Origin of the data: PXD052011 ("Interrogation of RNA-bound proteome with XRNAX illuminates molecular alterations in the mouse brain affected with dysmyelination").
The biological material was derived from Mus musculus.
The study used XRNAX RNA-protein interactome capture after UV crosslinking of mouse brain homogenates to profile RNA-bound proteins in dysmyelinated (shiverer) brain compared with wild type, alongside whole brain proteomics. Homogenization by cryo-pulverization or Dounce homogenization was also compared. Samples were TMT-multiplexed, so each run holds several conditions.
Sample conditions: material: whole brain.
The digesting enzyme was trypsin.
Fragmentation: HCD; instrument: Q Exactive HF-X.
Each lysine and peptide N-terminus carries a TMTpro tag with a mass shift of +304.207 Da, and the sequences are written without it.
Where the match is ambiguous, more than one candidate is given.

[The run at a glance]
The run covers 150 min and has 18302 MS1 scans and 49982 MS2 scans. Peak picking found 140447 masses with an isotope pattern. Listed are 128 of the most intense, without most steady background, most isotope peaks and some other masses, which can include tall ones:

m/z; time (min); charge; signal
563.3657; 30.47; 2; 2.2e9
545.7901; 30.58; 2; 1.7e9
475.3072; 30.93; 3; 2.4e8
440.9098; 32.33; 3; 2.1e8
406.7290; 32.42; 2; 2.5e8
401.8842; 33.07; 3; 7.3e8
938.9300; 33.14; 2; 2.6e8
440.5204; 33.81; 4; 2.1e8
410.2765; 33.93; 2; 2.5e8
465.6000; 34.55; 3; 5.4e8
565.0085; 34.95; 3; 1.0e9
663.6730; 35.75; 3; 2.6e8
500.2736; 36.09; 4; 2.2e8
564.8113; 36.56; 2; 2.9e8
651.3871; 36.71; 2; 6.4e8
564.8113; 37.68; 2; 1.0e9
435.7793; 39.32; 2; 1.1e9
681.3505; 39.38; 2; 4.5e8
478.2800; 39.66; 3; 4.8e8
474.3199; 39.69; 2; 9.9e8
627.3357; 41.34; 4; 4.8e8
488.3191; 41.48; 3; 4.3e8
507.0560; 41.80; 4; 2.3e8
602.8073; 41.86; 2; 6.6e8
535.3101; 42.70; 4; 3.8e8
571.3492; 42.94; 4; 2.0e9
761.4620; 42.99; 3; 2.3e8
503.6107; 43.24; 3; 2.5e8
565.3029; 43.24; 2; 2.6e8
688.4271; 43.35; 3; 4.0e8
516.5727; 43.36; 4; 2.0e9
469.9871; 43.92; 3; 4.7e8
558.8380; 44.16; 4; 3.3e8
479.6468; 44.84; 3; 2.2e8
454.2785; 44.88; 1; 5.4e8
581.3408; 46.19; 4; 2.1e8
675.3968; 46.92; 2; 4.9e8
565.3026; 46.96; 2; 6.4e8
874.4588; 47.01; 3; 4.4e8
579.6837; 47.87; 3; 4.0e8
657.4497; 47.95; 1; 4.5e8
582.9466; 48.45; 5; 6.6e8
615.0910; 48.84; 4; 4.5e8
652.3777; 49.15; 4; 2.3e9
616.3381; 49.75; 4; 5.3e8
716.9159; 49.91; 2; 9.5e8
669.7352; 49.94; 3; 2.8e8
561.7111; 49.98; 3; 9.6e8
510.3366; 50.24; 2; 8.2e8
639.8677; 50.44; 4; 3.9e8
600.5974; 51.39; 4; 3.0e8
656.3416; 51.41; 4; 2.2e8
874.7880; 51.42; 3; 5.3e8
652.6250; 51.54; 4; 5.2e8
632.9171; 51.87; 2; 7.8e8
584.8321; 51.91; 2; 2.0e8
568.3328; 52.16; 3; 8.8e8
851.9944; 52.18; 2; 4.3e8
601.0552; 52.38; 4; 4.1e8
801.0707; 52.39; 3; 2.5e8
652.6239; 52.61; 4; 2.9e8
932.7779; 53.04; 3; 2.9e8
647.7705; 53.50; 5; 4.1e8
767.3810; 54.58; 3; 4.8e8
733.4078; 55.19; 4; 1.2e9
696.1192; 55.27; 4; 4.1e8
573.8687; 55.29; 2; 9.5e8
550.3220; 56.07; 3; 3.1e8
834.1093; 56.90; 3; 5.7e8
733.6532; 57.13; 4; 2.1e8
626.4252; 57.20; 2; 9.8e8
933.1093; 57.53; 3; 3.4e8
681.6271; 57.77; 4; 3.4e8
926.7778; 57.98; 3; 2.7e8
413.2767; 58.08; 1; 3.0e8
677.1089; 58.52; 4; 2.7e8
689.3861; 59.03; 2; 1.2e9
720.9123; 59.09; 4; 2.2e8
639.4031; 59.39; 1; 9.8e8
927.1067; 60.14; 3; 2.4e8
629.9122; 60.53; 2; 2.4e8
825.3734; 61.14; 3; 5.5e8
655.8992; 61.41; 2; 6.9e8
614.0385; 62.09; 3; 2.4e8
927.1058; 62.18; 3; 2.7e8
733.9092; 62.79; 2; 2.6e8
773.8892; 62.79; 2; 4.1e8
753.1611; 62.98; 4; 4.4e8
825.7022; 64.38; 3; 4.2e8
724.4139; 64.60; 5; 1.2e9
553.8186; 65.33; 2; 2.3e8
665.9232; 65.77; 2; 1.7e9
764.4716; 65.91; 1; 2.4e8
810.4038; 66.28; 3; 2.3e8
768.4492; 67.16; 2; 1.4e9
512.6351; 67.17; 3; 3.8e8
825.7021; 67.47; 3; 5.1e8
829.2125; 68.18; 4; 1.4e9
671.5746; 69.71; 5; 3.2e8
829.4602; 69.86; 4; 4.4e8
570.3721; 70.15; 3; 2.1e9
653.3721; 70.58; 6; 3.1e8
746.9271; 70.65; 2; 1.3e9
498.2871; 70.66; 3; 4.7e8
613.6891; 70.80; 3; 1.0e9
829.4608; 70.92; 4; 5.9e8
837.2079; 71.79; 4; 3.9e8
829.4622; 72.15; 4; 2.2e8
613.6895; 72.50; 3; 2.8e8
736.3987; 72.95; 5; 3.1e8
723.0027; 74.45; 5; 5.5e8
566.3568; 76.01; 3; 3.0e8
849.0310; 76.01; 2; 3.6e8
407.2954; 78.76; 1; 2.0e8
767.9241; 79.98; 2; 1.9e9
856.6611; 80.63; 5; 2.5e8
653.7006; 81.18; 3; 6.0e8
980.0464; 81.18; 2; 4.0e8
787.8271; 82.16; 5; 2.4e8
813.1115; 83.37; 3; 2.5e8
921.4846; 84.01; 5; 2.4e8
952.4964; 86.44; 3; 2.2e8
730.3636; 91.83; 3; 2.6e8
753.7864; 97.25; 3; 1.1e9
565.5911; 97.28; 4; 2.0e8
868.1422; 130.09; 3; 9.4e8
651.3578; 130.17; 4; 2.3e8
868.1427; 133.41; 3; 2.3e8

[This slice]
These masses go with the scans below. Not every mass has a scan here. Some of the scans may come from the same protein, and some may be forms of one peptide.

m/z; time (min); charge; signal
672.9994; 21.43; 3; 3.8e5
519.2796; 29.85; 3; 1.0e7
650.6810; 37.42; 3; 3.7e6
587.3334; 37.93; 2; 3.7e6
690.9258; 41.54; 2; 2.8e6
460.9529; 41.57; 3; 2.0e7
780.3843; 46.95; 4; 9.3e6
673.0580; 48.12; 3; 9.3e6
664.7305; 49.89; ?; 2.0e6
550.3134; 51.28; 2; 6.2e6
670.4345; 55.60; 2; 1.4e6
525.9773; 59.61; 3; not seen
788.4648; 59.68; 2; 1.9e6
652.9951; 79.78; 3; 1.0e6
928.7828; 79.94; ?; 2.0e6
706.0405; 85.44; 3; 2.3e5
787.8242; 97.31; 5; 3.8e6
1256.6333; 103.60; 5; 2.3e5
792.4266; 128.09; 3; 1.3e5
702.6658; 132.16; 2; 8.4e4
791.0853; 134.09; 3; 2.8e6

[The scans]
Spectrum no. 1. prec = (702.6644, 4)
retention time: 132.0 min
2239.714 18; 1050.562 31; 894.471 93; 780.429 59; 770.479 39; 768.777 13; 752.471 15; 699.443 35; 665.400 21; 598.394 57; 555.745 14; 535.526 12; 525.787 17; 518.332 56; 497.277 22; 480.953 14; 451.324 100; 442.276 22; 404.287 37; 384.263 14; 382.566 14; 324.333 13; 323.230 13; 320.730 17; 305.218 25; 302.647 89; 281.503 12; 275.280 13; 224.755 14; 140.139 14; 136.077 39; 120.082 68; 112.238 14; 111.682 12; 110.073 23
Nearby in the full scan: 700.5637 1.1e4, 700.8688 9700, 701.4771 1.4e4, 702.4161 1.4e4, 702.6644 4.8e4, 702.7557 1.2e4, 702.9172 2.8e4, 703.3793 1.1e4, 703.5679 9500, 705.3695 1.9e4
Candidates:
  VNFDNVGLGYLSLLQVATFK via the M+1 peak | 0.98
Protein: Sodium channel protein type 2 subunit alpha (Scn2a, B1AWN6) (or a close relative)
Fragment annotation: [(120.082, "F immonium"), (136.077, "Y immonium"), (305.218, "cleaved tag"), (404.287, "b1"), (451.324, "y1"), (518.332, "b2"), (598.394, "y2"), (665.400, "b3"), (699.443, "y3"), (752.471, "y4-H2O"), (770.479, "y4"), (780.429, "b4"), (894.471, "b5"), (1050.562, "b7")]

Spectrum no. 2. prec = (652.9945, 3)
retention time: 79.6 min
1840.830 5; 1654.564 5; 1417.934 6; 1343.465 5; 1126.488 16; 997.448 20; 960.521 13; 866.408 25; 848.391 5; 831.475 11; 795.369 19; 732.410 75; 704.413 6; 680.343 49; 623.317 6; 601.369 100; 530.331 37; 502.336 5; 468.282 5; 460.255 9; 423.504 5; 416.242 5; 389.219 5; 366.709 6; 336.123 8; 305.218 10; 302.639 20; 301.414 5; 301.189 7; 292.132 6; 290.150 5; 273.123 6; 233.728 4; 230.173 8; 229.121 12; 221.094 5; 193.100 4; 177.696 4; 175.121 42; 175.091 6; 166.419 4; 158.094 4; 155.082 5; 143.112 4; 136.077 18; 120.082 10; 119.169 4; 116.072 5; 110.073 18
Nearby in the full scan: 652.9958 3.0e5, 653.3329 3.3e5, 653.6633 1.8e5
Candidates:
  PGAAMVEMADGYAVDR | 0.99
Protein: Heterogeneous nuclear ribonucleoprotein L (Hnrnpl, Q8R081)
Fragment annotation: [(136.077, "Y immonium"), (158.094, "y1-NH3"), (175.121, "y1"), (193.100, "internal-GY-CO"), (221.094, "internal-GY"), (229.121, "internal-VE"), (273.123, "y2-NH3"), (290.150, "y2"), (292.132, "internal-GYA"), (305.218, "cleaved tag"), (336.123, "internal-DGY"), (389.219, "y3"), (460.255, "y4"), (502.336, "a3"), (530.331, "b3"), (601.369, "b4"), (623.317, "y5"), (680.343, "y6"), (704.413, "a5"), (732.410, "b5"), (795.369, "y7"), (831.475, "b6"), (848.391, "y8-H2O"), (866.408, "y8"), (960.521, "b7"), (997.448, "y9"), (1126.488, "y10")]

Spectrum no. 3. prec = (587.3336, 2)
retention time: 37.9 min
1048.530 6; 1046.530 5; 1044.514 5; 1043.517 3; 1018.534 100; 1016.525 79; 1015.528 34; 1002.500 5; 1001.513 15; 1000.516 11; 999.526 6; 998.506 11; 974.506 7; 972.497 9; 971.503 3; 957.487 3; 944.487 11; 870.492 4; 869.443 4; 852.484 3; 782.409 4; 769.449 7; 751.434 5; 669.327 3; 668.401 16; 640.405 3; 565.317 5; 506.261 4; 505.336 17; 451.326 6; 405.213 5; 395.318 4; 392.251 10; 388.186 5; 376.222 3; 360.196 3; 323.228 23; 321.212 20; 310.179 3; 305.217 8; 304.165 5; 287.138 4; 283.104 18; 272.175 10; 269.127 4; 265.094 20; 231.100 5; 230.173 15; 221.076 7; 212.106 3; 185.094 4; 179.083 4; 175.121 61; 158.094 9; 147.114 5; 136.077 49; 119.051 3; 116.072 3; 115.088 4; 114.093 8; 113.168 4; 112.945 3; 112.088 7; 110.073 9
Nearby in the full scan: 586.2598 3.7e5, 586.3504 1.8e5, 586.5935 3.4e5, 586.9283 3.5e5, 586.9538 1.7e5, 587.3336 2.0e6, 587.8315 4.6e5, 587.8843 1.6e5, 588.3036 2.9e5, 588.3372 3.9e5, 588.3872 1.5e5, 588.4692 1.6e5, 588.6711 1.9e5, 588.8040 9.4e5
Candidates:
  SLYTTER | 0.99
Protein: Transformer-2 protein homolog beta (Tra2b, P62996) (or a close relative)
Fragment annotation: [(112.088, "R-NH3 immonium"), (136.077, "Y immonium"), (158.094, "y1-NH3"), (175.121, "y1"), (287.138, "y2-NH3"), (304.165, "y2"), (305.217, "cleaved tag"), (388.186, "y3-NH3"), (392.251, "b1"), (405.213, "y3"), (505.336, "b2"), (506.261, "y4"), (640.405, "a3"), (668.401, "b3"), (669.327, "y5"), (751.434, "b4-H2O"), (769.449, "b4"), (782.409, "y6"), (852.484, "b5-H2O"), (870.492, "b5")]

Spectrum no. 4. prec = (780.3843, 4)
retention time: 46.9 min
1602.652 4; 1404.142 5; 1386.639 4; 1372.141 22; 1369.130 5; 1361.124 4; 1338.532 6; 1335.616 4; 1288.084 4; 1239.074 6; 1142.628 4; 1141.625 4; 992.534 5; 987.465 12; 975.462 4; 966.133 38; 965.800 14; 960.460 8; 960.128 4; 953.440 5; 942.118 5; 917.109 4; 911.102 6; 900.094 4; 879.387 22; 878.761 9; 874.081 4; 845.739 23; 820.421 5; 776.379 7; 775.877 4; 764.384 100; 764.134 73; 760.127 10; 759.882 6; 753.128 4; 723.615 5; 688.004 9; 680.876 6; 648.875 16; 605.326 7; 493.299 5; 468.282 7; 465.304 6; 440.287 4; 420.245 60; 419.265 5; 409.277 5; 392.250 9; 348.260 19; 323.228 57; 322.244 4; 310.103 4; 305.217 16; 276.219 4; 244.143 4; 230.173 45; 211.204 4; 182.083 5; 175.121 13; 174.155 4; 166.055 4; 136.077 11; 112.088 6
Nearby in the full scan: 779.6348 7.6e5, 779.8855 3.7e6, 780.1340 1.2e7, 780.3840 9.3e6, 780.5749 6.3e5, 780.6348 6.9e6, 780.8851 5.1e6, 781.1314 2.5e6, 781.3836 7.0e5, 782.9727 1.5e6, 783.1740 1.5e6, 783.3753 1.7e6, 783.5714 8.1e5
Candidates: no peptide assigned

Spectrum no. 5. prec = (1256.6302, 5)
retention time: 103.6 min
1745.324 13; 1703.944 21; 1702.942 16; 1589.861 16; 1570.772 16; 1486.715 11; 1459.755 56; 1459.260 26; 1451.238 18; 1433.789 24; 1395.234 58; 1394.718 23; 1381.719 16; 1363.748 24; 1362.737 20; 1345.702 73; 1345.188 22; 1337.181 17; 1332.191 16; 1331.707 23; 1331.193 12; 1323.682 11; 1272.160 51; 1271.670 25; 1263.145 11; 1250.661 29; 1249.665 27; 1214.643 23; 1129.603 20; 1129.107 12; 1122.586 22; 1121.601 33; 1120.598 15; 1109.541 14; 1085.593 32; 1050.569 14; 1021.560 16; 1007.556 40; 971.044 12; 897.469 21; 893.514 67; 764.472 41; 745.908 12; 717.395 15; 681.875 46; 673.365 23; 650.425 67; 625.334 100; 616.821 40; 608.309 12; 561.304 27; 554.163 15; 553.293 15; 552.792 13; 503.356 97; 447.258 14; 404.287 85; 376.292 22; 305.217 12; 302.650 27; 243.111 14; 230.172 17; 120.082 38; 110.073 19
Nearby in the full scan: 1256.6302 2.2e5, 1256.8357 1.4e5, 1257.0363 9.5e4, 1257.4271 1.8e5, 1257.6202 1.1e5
Candidates: no confident match

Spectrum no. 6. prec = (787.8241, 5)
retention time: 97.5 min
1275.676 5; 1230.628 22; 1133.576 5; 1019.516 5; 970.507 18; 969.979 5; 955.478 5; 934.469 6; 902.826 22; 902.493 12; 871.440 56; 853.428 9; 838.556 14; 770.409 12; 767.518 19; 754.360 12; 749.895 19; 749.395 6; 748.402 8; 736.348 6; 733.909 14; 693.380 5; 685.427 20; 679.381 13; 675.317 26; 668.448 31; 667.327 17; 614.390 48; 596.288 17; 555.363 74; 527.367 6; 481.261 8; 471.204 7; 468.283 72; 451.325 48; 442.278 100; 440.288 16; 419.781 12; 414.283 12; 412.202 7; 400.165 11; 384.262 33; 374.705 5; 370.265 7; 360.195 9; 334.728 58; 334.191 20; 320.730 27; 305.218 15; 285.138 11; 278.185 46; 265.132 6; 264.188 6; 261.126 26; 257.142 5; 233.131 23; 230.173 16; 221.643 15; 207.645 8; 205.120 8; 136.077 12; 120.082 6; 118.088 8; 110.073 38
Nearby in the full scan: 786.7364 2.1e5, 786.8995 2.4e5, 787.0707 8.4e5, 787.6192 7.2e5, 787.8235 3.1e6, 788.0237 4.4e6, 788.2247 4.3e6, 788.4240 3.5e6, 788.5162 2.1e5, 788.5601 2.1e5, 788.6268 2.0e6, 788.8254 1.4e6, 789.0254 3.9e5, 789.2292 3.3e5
Candidates: not identified

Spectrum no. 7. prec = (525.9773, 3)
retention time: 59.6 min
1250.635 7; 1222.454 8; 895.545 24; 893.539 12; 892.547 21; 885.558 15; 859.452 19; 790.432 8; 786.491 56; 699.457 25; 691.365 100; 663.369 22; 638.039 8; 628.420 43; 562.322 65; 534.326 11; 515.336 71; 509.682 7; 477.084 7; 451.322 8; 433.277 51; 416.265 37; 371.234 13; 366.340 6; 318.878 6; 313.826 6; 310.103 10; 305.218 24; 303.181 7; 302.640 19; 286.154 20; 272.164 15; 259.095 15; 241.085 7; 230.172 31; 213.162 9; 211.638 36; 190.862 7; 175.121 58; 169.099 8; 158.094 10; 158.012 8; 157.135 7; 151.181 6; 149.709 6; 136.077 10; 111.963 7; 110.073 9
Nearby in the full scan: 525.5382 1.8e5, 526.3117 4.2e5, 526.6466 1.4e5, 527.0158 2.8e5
Candidates:
  QEEVSAIVIQR | 0.98
Protein: Sodium channel protein type 2 subunit alpha (Scn2a, B1AWN6)
Fragment annotation: [(158.094, "y1-NH3"), (175.121, "y1"), (213.162, "internal-IV"), (241.085, "internal-EE-H2O"), (259.095, "internal-EE"), (272.164, "internal-SAI"), (286.154, "y2-NH3"), (303.181, "y2"), (305.218, "cleaved tag"), (371.234, "internal-VSAI"), (416.265, "y3"), (433.277, "b1"), (515.336, "y4"), (534.326, "a2"), (562.322, "b2"), (628.420, "y5"), (663.369, "a3"), (691.365, "b3"), (699.457, "y6"), (786.491, "y7"), (790.432, "b4"), (859.452, "b5-H2O"), (885.558, "y8")]

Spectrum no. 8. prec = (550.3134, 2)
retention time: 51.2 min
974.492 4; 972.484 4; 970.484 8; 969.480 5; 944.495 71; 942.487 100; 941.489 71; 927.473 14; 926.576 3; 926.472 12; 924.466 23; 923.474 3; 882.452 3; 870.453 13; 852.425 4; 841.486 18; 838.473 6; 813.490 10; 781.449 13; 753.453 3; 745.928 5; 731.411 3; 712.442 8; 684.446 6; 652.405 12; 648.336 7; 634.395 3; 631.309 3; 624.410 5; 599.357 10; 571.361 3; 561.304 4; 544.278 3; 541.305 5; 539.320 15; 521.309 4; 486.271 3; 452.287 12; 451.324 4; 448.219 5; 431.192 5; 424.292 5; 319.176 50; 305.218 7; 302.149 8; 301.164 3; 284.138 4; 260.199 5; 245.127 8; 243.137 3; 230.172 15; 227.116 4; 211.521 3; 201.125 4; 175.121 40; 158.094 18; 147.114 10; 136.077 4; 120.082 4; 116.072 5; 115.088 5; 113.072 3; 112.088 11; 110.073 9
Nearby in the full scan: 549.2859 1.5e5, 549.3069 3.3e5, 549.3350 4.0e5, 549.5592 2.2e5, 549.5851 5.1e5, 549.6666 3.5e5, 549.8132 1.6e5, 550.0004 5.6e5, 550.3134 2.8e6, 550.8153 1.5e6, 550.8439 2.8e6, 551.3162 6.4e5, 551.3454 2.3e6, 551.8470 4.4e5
Candidates:
  FSLEGSR | 0.99
Protein: Sodium channel protein type 2 subunit alpha (Scn2a, B1AWN6)
Fragment annotation: [(112.088, "R-NH3 immonium"), (120.082, "F immonium"), (158.094, "y1-NH3"), (175.121, "y1"), (245.127, "y2-NH3"), (301.164, "y3-H2O"), (302.149, "y3-NH3"), (305.218, "cleaved tag"), (319.176, "y3"), (424.292, "a1"), (431.192, "y4-NH3"), (448.219, "y4"), (452.287, "b1"), (521.309, "b2-H2O"), (539.320, "b2"), (541.305, "prec-H2O^2"), (544.278, "y5-NH3"), (561.304, "y5"), (624.410, "a3"), (631.309, "y6-NH3"), (634.395, "b3-H2O"), (648.336, "y6"), (652.405, "b3"), (753.453, "a4"), (781.449, "b4"), (838.473, "b5")]

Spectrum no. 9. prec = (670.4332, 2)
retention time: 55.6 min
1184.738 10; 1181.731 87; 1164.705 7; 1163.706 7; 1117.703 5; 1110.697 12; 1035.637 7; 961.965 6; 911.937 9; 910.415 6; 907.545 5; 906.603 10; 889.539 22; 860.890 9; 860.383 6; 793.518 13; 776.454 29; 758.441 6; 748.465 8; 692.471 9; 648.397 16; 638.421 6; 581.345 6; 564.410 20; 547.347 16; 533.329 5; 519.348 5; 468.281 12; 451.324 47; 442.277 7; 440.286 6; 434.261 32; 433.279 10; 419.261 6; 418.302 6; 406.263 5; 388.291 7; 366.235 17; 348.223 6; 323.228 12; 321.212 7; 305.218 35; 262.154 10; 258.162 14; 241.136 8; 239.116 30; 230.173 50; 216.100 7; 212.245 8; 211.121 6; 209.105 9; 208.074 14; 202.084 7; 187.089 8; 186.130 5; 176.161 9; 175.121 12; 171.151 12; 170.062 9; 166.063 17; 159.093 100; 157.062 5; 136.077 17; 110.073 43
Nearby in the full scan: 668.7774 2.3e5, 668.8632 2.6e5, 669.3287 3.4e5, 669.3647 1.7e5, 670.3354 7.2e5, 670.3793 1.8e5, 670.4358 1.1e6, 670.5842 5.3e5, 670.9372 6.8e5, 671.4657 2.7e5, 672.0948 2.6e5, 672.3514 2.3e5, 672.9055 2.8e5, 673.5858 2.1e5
Candidates:
  ETLAGLK | 0.40
  ELTAGLK | 0.25
The peaks leave doubt about the order of one residue pair.
Protein: Proliferation marker protein Ki-67 (Mki67, E9PVX6), if the peptide is right
Fragment annotation (top candidate): [(305.218, "cleaved tag"), (406.263, "a1"), (434.261, "b1"), (451.324, "y1"), (564.410, "y2"), (648.397, "b3"), (692.471, "y4"), (748.465, "a5"), (758.441, "b5-H2O"), (776.454, "b5"), (889.539, "b6"), (906.603, "y6")]

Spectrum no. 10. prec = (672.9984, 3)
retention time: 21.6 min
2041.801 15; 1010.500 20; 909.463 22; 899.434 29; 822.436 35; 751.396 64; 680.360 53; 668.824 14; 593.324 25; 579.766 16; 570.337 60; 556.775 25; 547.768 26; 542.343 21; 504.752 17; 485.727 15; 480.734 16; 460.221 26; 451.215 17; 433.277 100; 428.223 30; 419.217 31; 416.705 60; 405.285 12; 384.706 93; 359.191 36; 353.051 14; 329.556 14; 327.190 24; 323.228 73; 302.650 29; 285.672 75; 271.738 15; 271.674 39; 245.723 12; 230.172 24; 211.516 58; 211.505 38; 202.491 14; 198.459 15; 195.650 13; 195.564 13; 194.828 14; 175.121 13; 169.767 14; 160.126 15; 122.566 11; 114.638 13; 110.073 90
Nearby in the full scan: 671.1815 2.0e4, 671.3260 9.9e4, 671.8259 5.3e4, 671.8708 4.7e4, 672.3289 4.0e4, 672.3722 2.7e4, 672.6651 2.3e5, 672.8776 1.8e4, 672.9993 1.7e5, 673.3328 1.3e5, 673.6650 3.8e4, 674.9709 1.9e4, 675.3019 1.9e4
Candidates: no confident match

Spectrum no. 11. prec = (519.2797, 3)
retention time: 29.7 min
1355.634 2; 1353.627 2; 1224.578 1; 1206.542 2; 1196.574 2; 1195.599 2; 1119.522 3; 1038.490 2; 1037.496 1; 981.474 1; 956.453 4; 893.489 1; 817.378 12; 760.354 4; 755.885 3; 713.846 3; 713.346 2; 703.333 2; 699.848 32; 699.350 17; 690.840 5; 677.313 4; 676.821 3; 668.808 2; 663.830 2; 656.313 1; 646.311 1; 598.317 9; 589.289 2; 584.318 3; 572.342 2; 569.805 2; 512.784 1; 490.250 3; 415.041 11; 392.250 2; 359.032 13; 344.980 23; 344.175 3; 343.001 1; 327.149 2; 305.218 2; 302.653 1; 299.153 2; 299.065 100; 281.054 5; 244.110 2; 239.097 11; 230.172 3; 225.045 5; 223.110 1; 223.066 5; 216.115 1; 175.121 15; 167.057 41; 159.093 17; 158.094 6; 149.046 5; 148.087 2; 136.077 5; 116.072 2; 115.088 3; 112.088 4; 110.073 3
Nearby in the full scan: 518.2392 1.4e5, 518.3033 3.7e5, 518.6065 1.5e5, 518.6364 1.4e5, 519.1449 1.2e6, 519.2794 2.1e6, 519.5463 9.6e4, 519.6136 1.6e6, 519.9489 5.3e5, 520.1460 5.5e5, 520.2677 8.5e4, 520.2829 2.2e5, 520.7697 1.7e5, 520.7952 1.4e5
Candidates:
  SYR(me2)GGGGGGGGWR | 0.80
Protein: Transformer-2 protein homolog beta (Tra2b, P62996), if the peptide is right
Fragment annotation: [(112.088, "R-NH3 immonium"), (136.077, "Y immonium"), (158.094, "y1-NH3"), (159.093, "W immonium"), (175.121, "y1"), (305.218, "cleaved tag"), (344.175, "y2-NH3"), (392.250, "b1"), (512.784, "b8^2"), (569.805, "b10^2"), (589.289, "y6"), (598.317, "b11^2"), (646.311, "y7"), (703.333, "y8"), (760.354, "y9"), (817.378, "y10"), (893.489, "b6-NH3")]

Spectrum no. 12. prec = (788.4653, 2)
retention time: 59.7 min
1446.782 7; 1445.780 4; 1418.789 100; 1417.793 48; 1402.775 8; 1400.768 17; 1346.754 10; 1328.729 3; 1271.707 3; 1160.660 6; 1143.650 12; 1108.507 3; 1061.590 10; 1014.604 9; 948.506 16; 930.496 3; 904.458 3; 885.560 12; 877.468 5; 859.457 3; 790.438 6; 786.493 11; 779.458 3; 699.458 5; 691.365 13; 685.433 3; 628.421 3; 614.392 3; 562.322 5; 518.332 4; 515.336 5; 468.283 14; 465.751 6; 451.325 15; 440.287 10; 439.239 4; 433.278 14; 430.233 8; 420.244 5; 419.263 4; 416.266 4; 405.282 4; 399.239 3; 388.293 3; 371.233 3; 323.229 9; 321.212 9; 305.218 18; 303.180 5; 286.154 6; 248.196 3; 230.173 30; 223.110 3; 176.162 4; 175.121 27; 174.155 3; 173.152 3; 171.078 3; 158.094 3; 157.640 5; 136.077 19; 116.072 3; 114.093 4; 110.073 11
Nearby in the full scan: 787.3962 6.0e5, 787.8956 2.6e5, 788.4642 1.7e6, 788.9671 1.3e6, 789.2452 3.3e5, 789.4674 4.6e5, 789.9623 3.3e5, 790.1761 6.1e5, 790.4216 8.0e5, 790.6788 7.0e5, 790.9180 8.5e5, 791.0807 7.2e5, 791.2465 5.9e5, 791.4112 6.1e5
The same neutral mass as scan 7, in a different charge state and at about the same time. The peaks in common include that scan's y1, y2, y3, y4, y5, y6, y7 and y8.
Candidates:
  QEEVSAIVIQR | 0.99
Protein: Sodium channel protein type 2 subunit alpha (Scn2a, B1AWN6)
Fragment annotation: [(158.094, "y1-NH3"), (175.121, "y1"), (286.154, "y2-NH3"), (303.180, "y2"), (305.218, "cleaved tag"), (371.233, "internal-VSAI"), (399.239, "y3-NH3"), (405.282, "a1"), (416.266, "y3"), (433.278, "b1"), (515.336, "y4"), (562.322, "b2"), (628.421, "y5"), (691.365, "b3"), (699.458, "y6"), (779.458, "prec-H2O^2"), (786.493, "y7"), (790.438, "b4"), (859.457, "b5-H2O"), (877.468, "b5"), (885.560, "y8"), (930.496, "b6-H2O"), (948.506, "b6"), (1014.604, "y9"), (1061.590, "b7"), (1143.650, "y10"), (1160.660, "b8")]

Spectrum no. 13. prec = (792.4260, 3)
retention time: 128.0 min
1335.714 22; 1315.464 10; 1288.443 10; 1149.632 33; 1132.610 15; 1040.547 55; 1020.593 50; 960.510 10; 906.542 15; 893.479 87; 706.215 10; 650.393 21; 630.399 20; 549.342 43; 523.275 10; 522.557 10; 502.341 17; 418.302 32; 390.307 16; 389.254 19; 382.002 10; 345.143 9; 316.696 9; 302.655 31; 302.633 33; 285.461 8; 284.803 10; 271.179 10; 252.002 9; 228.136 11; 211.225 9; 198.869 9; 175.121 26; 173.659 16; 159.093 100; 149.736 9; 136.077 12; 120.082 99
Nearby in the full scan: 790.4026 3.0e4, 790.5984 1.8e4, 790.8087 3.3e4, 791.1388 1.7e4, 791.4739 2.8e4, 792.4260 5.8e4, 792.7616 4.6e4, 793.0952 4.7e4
Candidates:
  LMTQDFWENLYQLTLR | 0.99
Protein: Sodium channel protein type 2 subunit alpha (Scn2a, B1AWN6) (or a close relative)
Fragment annotation: [(120.082, "F immonium"), (136.077, "Y immonium"), (159.093, "W immonium"), (175.121, "y1"), (228.136, "internal-NL"), (271.179, "y2-NH3"), (345.143, "internal-TQD"), (389.254, "y3"), (390.307, "a1"), (418.302, "b1"), (502.341, "y4"), (549.342, "b2"), (630.399, "y5"), (650.393, "b3"), (893.479, "b5"), (906.542, "y7"), (1020.593, "y8"), (1040.547, "b6"), (1132.610, "y9-NH3"), (1149.632, "y9"), (1335.714, "y10")]

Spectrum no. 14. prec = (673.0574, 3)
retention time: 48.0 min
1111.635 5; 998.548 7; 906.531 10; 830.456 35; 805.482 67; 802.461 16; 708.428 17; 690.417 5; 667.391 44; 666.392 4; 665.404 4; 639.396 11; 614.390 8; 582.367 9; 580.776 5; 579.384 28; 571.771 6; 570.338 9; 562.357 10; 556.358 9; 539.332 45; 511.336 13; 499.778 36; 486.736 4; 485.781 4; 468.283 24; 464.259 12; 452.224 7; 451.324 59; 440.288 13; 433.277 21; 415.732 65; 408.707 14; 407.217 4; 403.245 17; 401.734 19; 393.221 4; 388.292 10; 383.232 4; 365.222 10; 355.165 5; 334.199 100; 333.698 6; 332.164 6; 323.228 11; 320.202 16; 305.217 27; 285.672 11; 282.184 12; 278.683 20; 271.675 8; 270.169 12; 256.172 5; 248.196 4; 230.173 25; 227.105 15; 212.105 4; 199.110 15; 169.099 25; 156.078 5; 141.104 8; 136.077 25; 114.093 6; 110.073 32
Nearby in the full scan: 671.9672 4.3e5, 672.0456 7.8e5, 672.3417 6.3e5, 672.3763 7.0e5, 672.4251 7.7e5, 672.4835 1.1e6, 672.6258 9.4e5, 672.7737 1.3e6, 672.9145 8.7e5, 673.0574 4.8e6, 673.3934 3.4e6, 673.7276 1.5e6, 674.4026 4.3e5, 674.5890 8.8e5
Candidates:
  PHQYPALTPEQK | 0.75
Fragment annotation: [(110.073, "H immonium"), (136.077, "Y immonium"), (141.104, "internal-PA-CO"), (169.099, "internal-PA"), (199.110, "internal-TP"), (227.105, "internal-PE"), (270.169, "b2^2"), (282.184, "internal-PAL"), (305.217, "cleaved tag"), (332.164, "internal-YPA"), (334.199, "b3^2"), (355.165, "internal-PEQ"), (383.232, "internal-PALT"), (403.245, "y4^2"), (407.217, "b4-NH3^2"), (415.732, "b4^2"), (451.324, "y1"), (464.259, "b5^2"), (499.778, "b6^2"), (511.336, "a2"), (539.332, "b2"), (562.357, "y2-NH3"), (579.384, "y2"), (639.396, "a3"), (667.391, "b3"), (690.417, "y3-H2O"), (708.428, "y3"), (802.461, "a4"), (805.482, "y4"), (830.456, "b4"), (906.531, "y5"), (998.548, "b6"), (1111.635, "b7")]

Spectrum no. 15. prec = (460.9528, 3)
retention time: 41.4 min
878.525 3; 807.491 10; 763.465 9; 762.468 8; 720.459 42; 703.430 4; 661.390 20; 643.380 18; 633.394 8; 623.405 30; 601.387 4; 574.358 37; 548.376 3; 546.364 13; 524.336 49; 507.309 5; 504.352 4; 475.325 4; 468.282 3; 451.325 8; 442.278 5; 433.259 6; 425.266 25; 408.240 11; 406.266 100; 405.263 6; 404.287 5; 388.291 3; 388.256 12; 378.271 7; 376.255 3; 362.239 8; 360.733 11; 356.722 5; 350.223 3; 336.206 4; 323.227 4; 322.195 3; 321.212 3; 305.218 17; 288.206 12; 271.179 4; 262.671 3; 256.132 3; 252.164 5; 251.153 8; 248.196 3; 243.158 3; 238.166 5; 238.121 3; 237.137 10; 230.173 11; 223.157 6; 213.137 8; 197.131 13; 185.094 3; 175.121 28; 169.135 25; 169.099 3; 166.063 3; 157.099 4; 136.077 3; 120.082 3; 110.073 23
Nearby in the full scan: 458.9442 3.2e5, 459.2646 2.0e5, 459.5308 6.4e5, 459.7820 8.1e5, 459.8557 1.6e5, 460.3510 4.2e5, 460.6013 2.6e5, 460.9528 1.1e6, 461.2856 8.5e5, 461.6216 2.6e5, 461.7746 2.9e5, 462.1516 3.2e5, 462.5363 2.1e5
Candidates:
  TPASPVVHIR | 0.99
Protein: Heterogeneous nuclear ribonucleoprotein L (Hnrnpl, Q8R081)
Fragment annotation: [(110.073, "H immonium"), (157.099, "internal-SP-CO"), (169.099, "internal-PA"), (169.135, "internal-PV-CO"), (175.121, "y1"), (185.094, "internal-SP"), (197.131, "internal-PV"), (213.137, "y3^2"), (223.157, "internal-HI-CO"), (237.137, "internal-VH"), (238.121, "internal-PAS-H2O"), (251.153, "internal-HI"), (256.132, "internal-PAS"), (262.671, "y4^2"), (271.179, "y2-NH3"), (288.206, "y2"), (305.218, "cleaved tag"), (336.206, "internal-VVH"), (350.223, "internal-VHI"), (360.733, "y6^2"), (378.271, "a1"), (406.266, "b1"), (408.240, "y3-NH3"), (425.266, "y3"), (433.259, "internal-PVVH"), (475.325, "a2"), (507.309, "y4-NH3"), (524.336, "y4"), (546.364, "a3"), (574.358, "b3"), (623.405, "y5"), (633.394, "a4"), (643.380, "b4-H2O"), (661.390, "b4"), (703.430, "y6-NH3"), (720.459, "y6"), (807.491, "y7"), (878.525, "y8")]

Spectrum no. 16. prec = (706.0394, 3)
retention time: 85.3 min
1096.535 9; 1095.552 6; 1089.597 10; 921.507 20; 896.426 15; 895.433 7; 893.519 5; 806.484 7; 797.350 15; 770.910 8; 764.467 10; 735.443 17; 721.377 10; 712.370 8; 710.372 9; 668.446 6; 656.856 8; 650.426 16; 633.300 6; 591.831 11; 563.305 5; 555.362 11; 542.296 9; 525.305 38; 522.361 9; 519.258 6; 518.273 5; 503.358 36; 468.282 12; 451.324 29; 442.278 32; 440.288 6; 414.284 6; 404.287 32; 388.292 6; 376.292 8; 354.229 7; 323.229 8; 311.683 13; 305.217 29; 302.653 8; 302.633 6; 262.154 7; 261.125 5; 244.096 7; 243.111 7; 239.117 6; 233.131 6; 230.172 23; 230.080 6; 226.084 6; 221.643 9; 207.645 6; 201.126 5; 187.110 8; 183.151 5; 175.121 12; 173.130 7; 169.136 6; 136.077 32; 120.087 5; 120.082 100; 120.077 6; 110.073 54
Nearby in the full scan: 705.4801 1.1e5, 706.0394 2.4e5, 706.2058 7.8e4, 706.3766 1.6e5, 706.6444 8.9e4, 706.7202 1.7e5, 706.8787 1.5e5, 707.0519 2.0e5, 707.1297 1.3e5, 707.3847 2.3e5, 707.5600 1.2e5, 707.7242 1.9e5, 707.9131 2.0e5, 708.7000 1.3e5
Candidates:
  YGPIADVSIVYDQQ(deam)SR | 0.45
  YGPIADVSIVYDQ(deam)QSR | 0.40
The site of the modification is ambiguous.
Protein: Transformer-2 protein homolog beta (Tra2b, P62996)
Fragment annotation (top candidate): [(136.077, "Y immonium"), (175.121, "y1"), (262.154, "y2"), (305.217, "cleaved tag"), (440.288, "a1"), (468.282, "b1"), (519.258, "y4"), (525.305, "b2"), (735.443, "b4"), (797.350, "y6"), (806.484, "b5"), (893.519, "a6"), (896.426, "y7"), (921.507, "b6"), (1089.597, "b8-H2O"), (1096.535, "y9")]

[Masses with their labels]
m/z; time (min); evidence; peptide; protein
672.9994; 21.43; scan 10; unknown; -
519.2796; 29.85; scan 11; SYR(me2)GGGGGGGGWR (uncertain); Tra2b, if the peptide is right
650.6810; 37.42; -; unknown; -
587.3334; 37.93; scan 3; SLYTTER; Tra2b (or a close relative)
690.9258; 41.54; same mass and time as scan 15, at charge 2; TPASPVVHIR; Hnrnpl
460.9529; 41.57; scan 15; TPASPVVHIR; Hnrnpl
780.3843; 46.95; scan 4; unknown; -
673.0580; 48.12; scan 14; PHQYPALTPEQK (uncertain); -
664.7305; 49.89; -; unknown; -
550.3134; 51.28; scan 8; FSLEGSR; Scn2a
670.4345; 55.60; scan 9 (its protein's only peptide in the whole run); ETLAGLK (only a guess); Mki67, if the peptide is right (rests on one peptide)
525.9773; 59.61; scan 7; QEEVSAIVIQR; Scn2a
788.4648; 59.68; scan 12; QEEVSAIVIQR; Scn2a
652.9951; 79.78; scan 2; PGAAMVEMADGYAVDR; Hnrnpl
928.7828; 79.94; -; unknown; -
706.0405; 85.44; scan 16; YGPIADVSIVYDQQ(deam)SR (site uncertain); Tra2b
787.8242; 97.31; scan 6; unknown; -
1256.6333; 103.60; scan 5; unknown; -
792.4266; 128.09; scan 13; LMTQDFWENLYQLTLR; Scn2a (or a close relative)
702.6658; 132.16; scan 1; VNFDNVGLGYLSLLQVATFK via the M+1 peak; Scn2a (or a close relative)
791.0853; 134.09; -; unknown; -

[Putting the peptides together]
- Scans 1, 7, 8, 12 and 13: 4 peptides of Sodium channel protein type 2 subunit alpha (Scn2a, B1AWN6). These scans cover residues 380-395, 539-545, 1404-1423 and 1905-1915 of its 2006 residues. 2 of the peptides could also come from a close relative.
- Scans 2 and 15: 2 peptides of Heterogeneous nuclear ribonucleoprotein L (Hnrnpl, Q8R081). These scans cover residues 95-104 and 416-431 of its 586 residues.
- Scans 3 and 16: 2 peptides of Transformer-2 protein homolog beta (Tra2b, P62996). These scans cover residues 126-132 and 141-156 of its 288 residues. 1 of the peptides could also come from a close relative. Scan 11 may belong here too.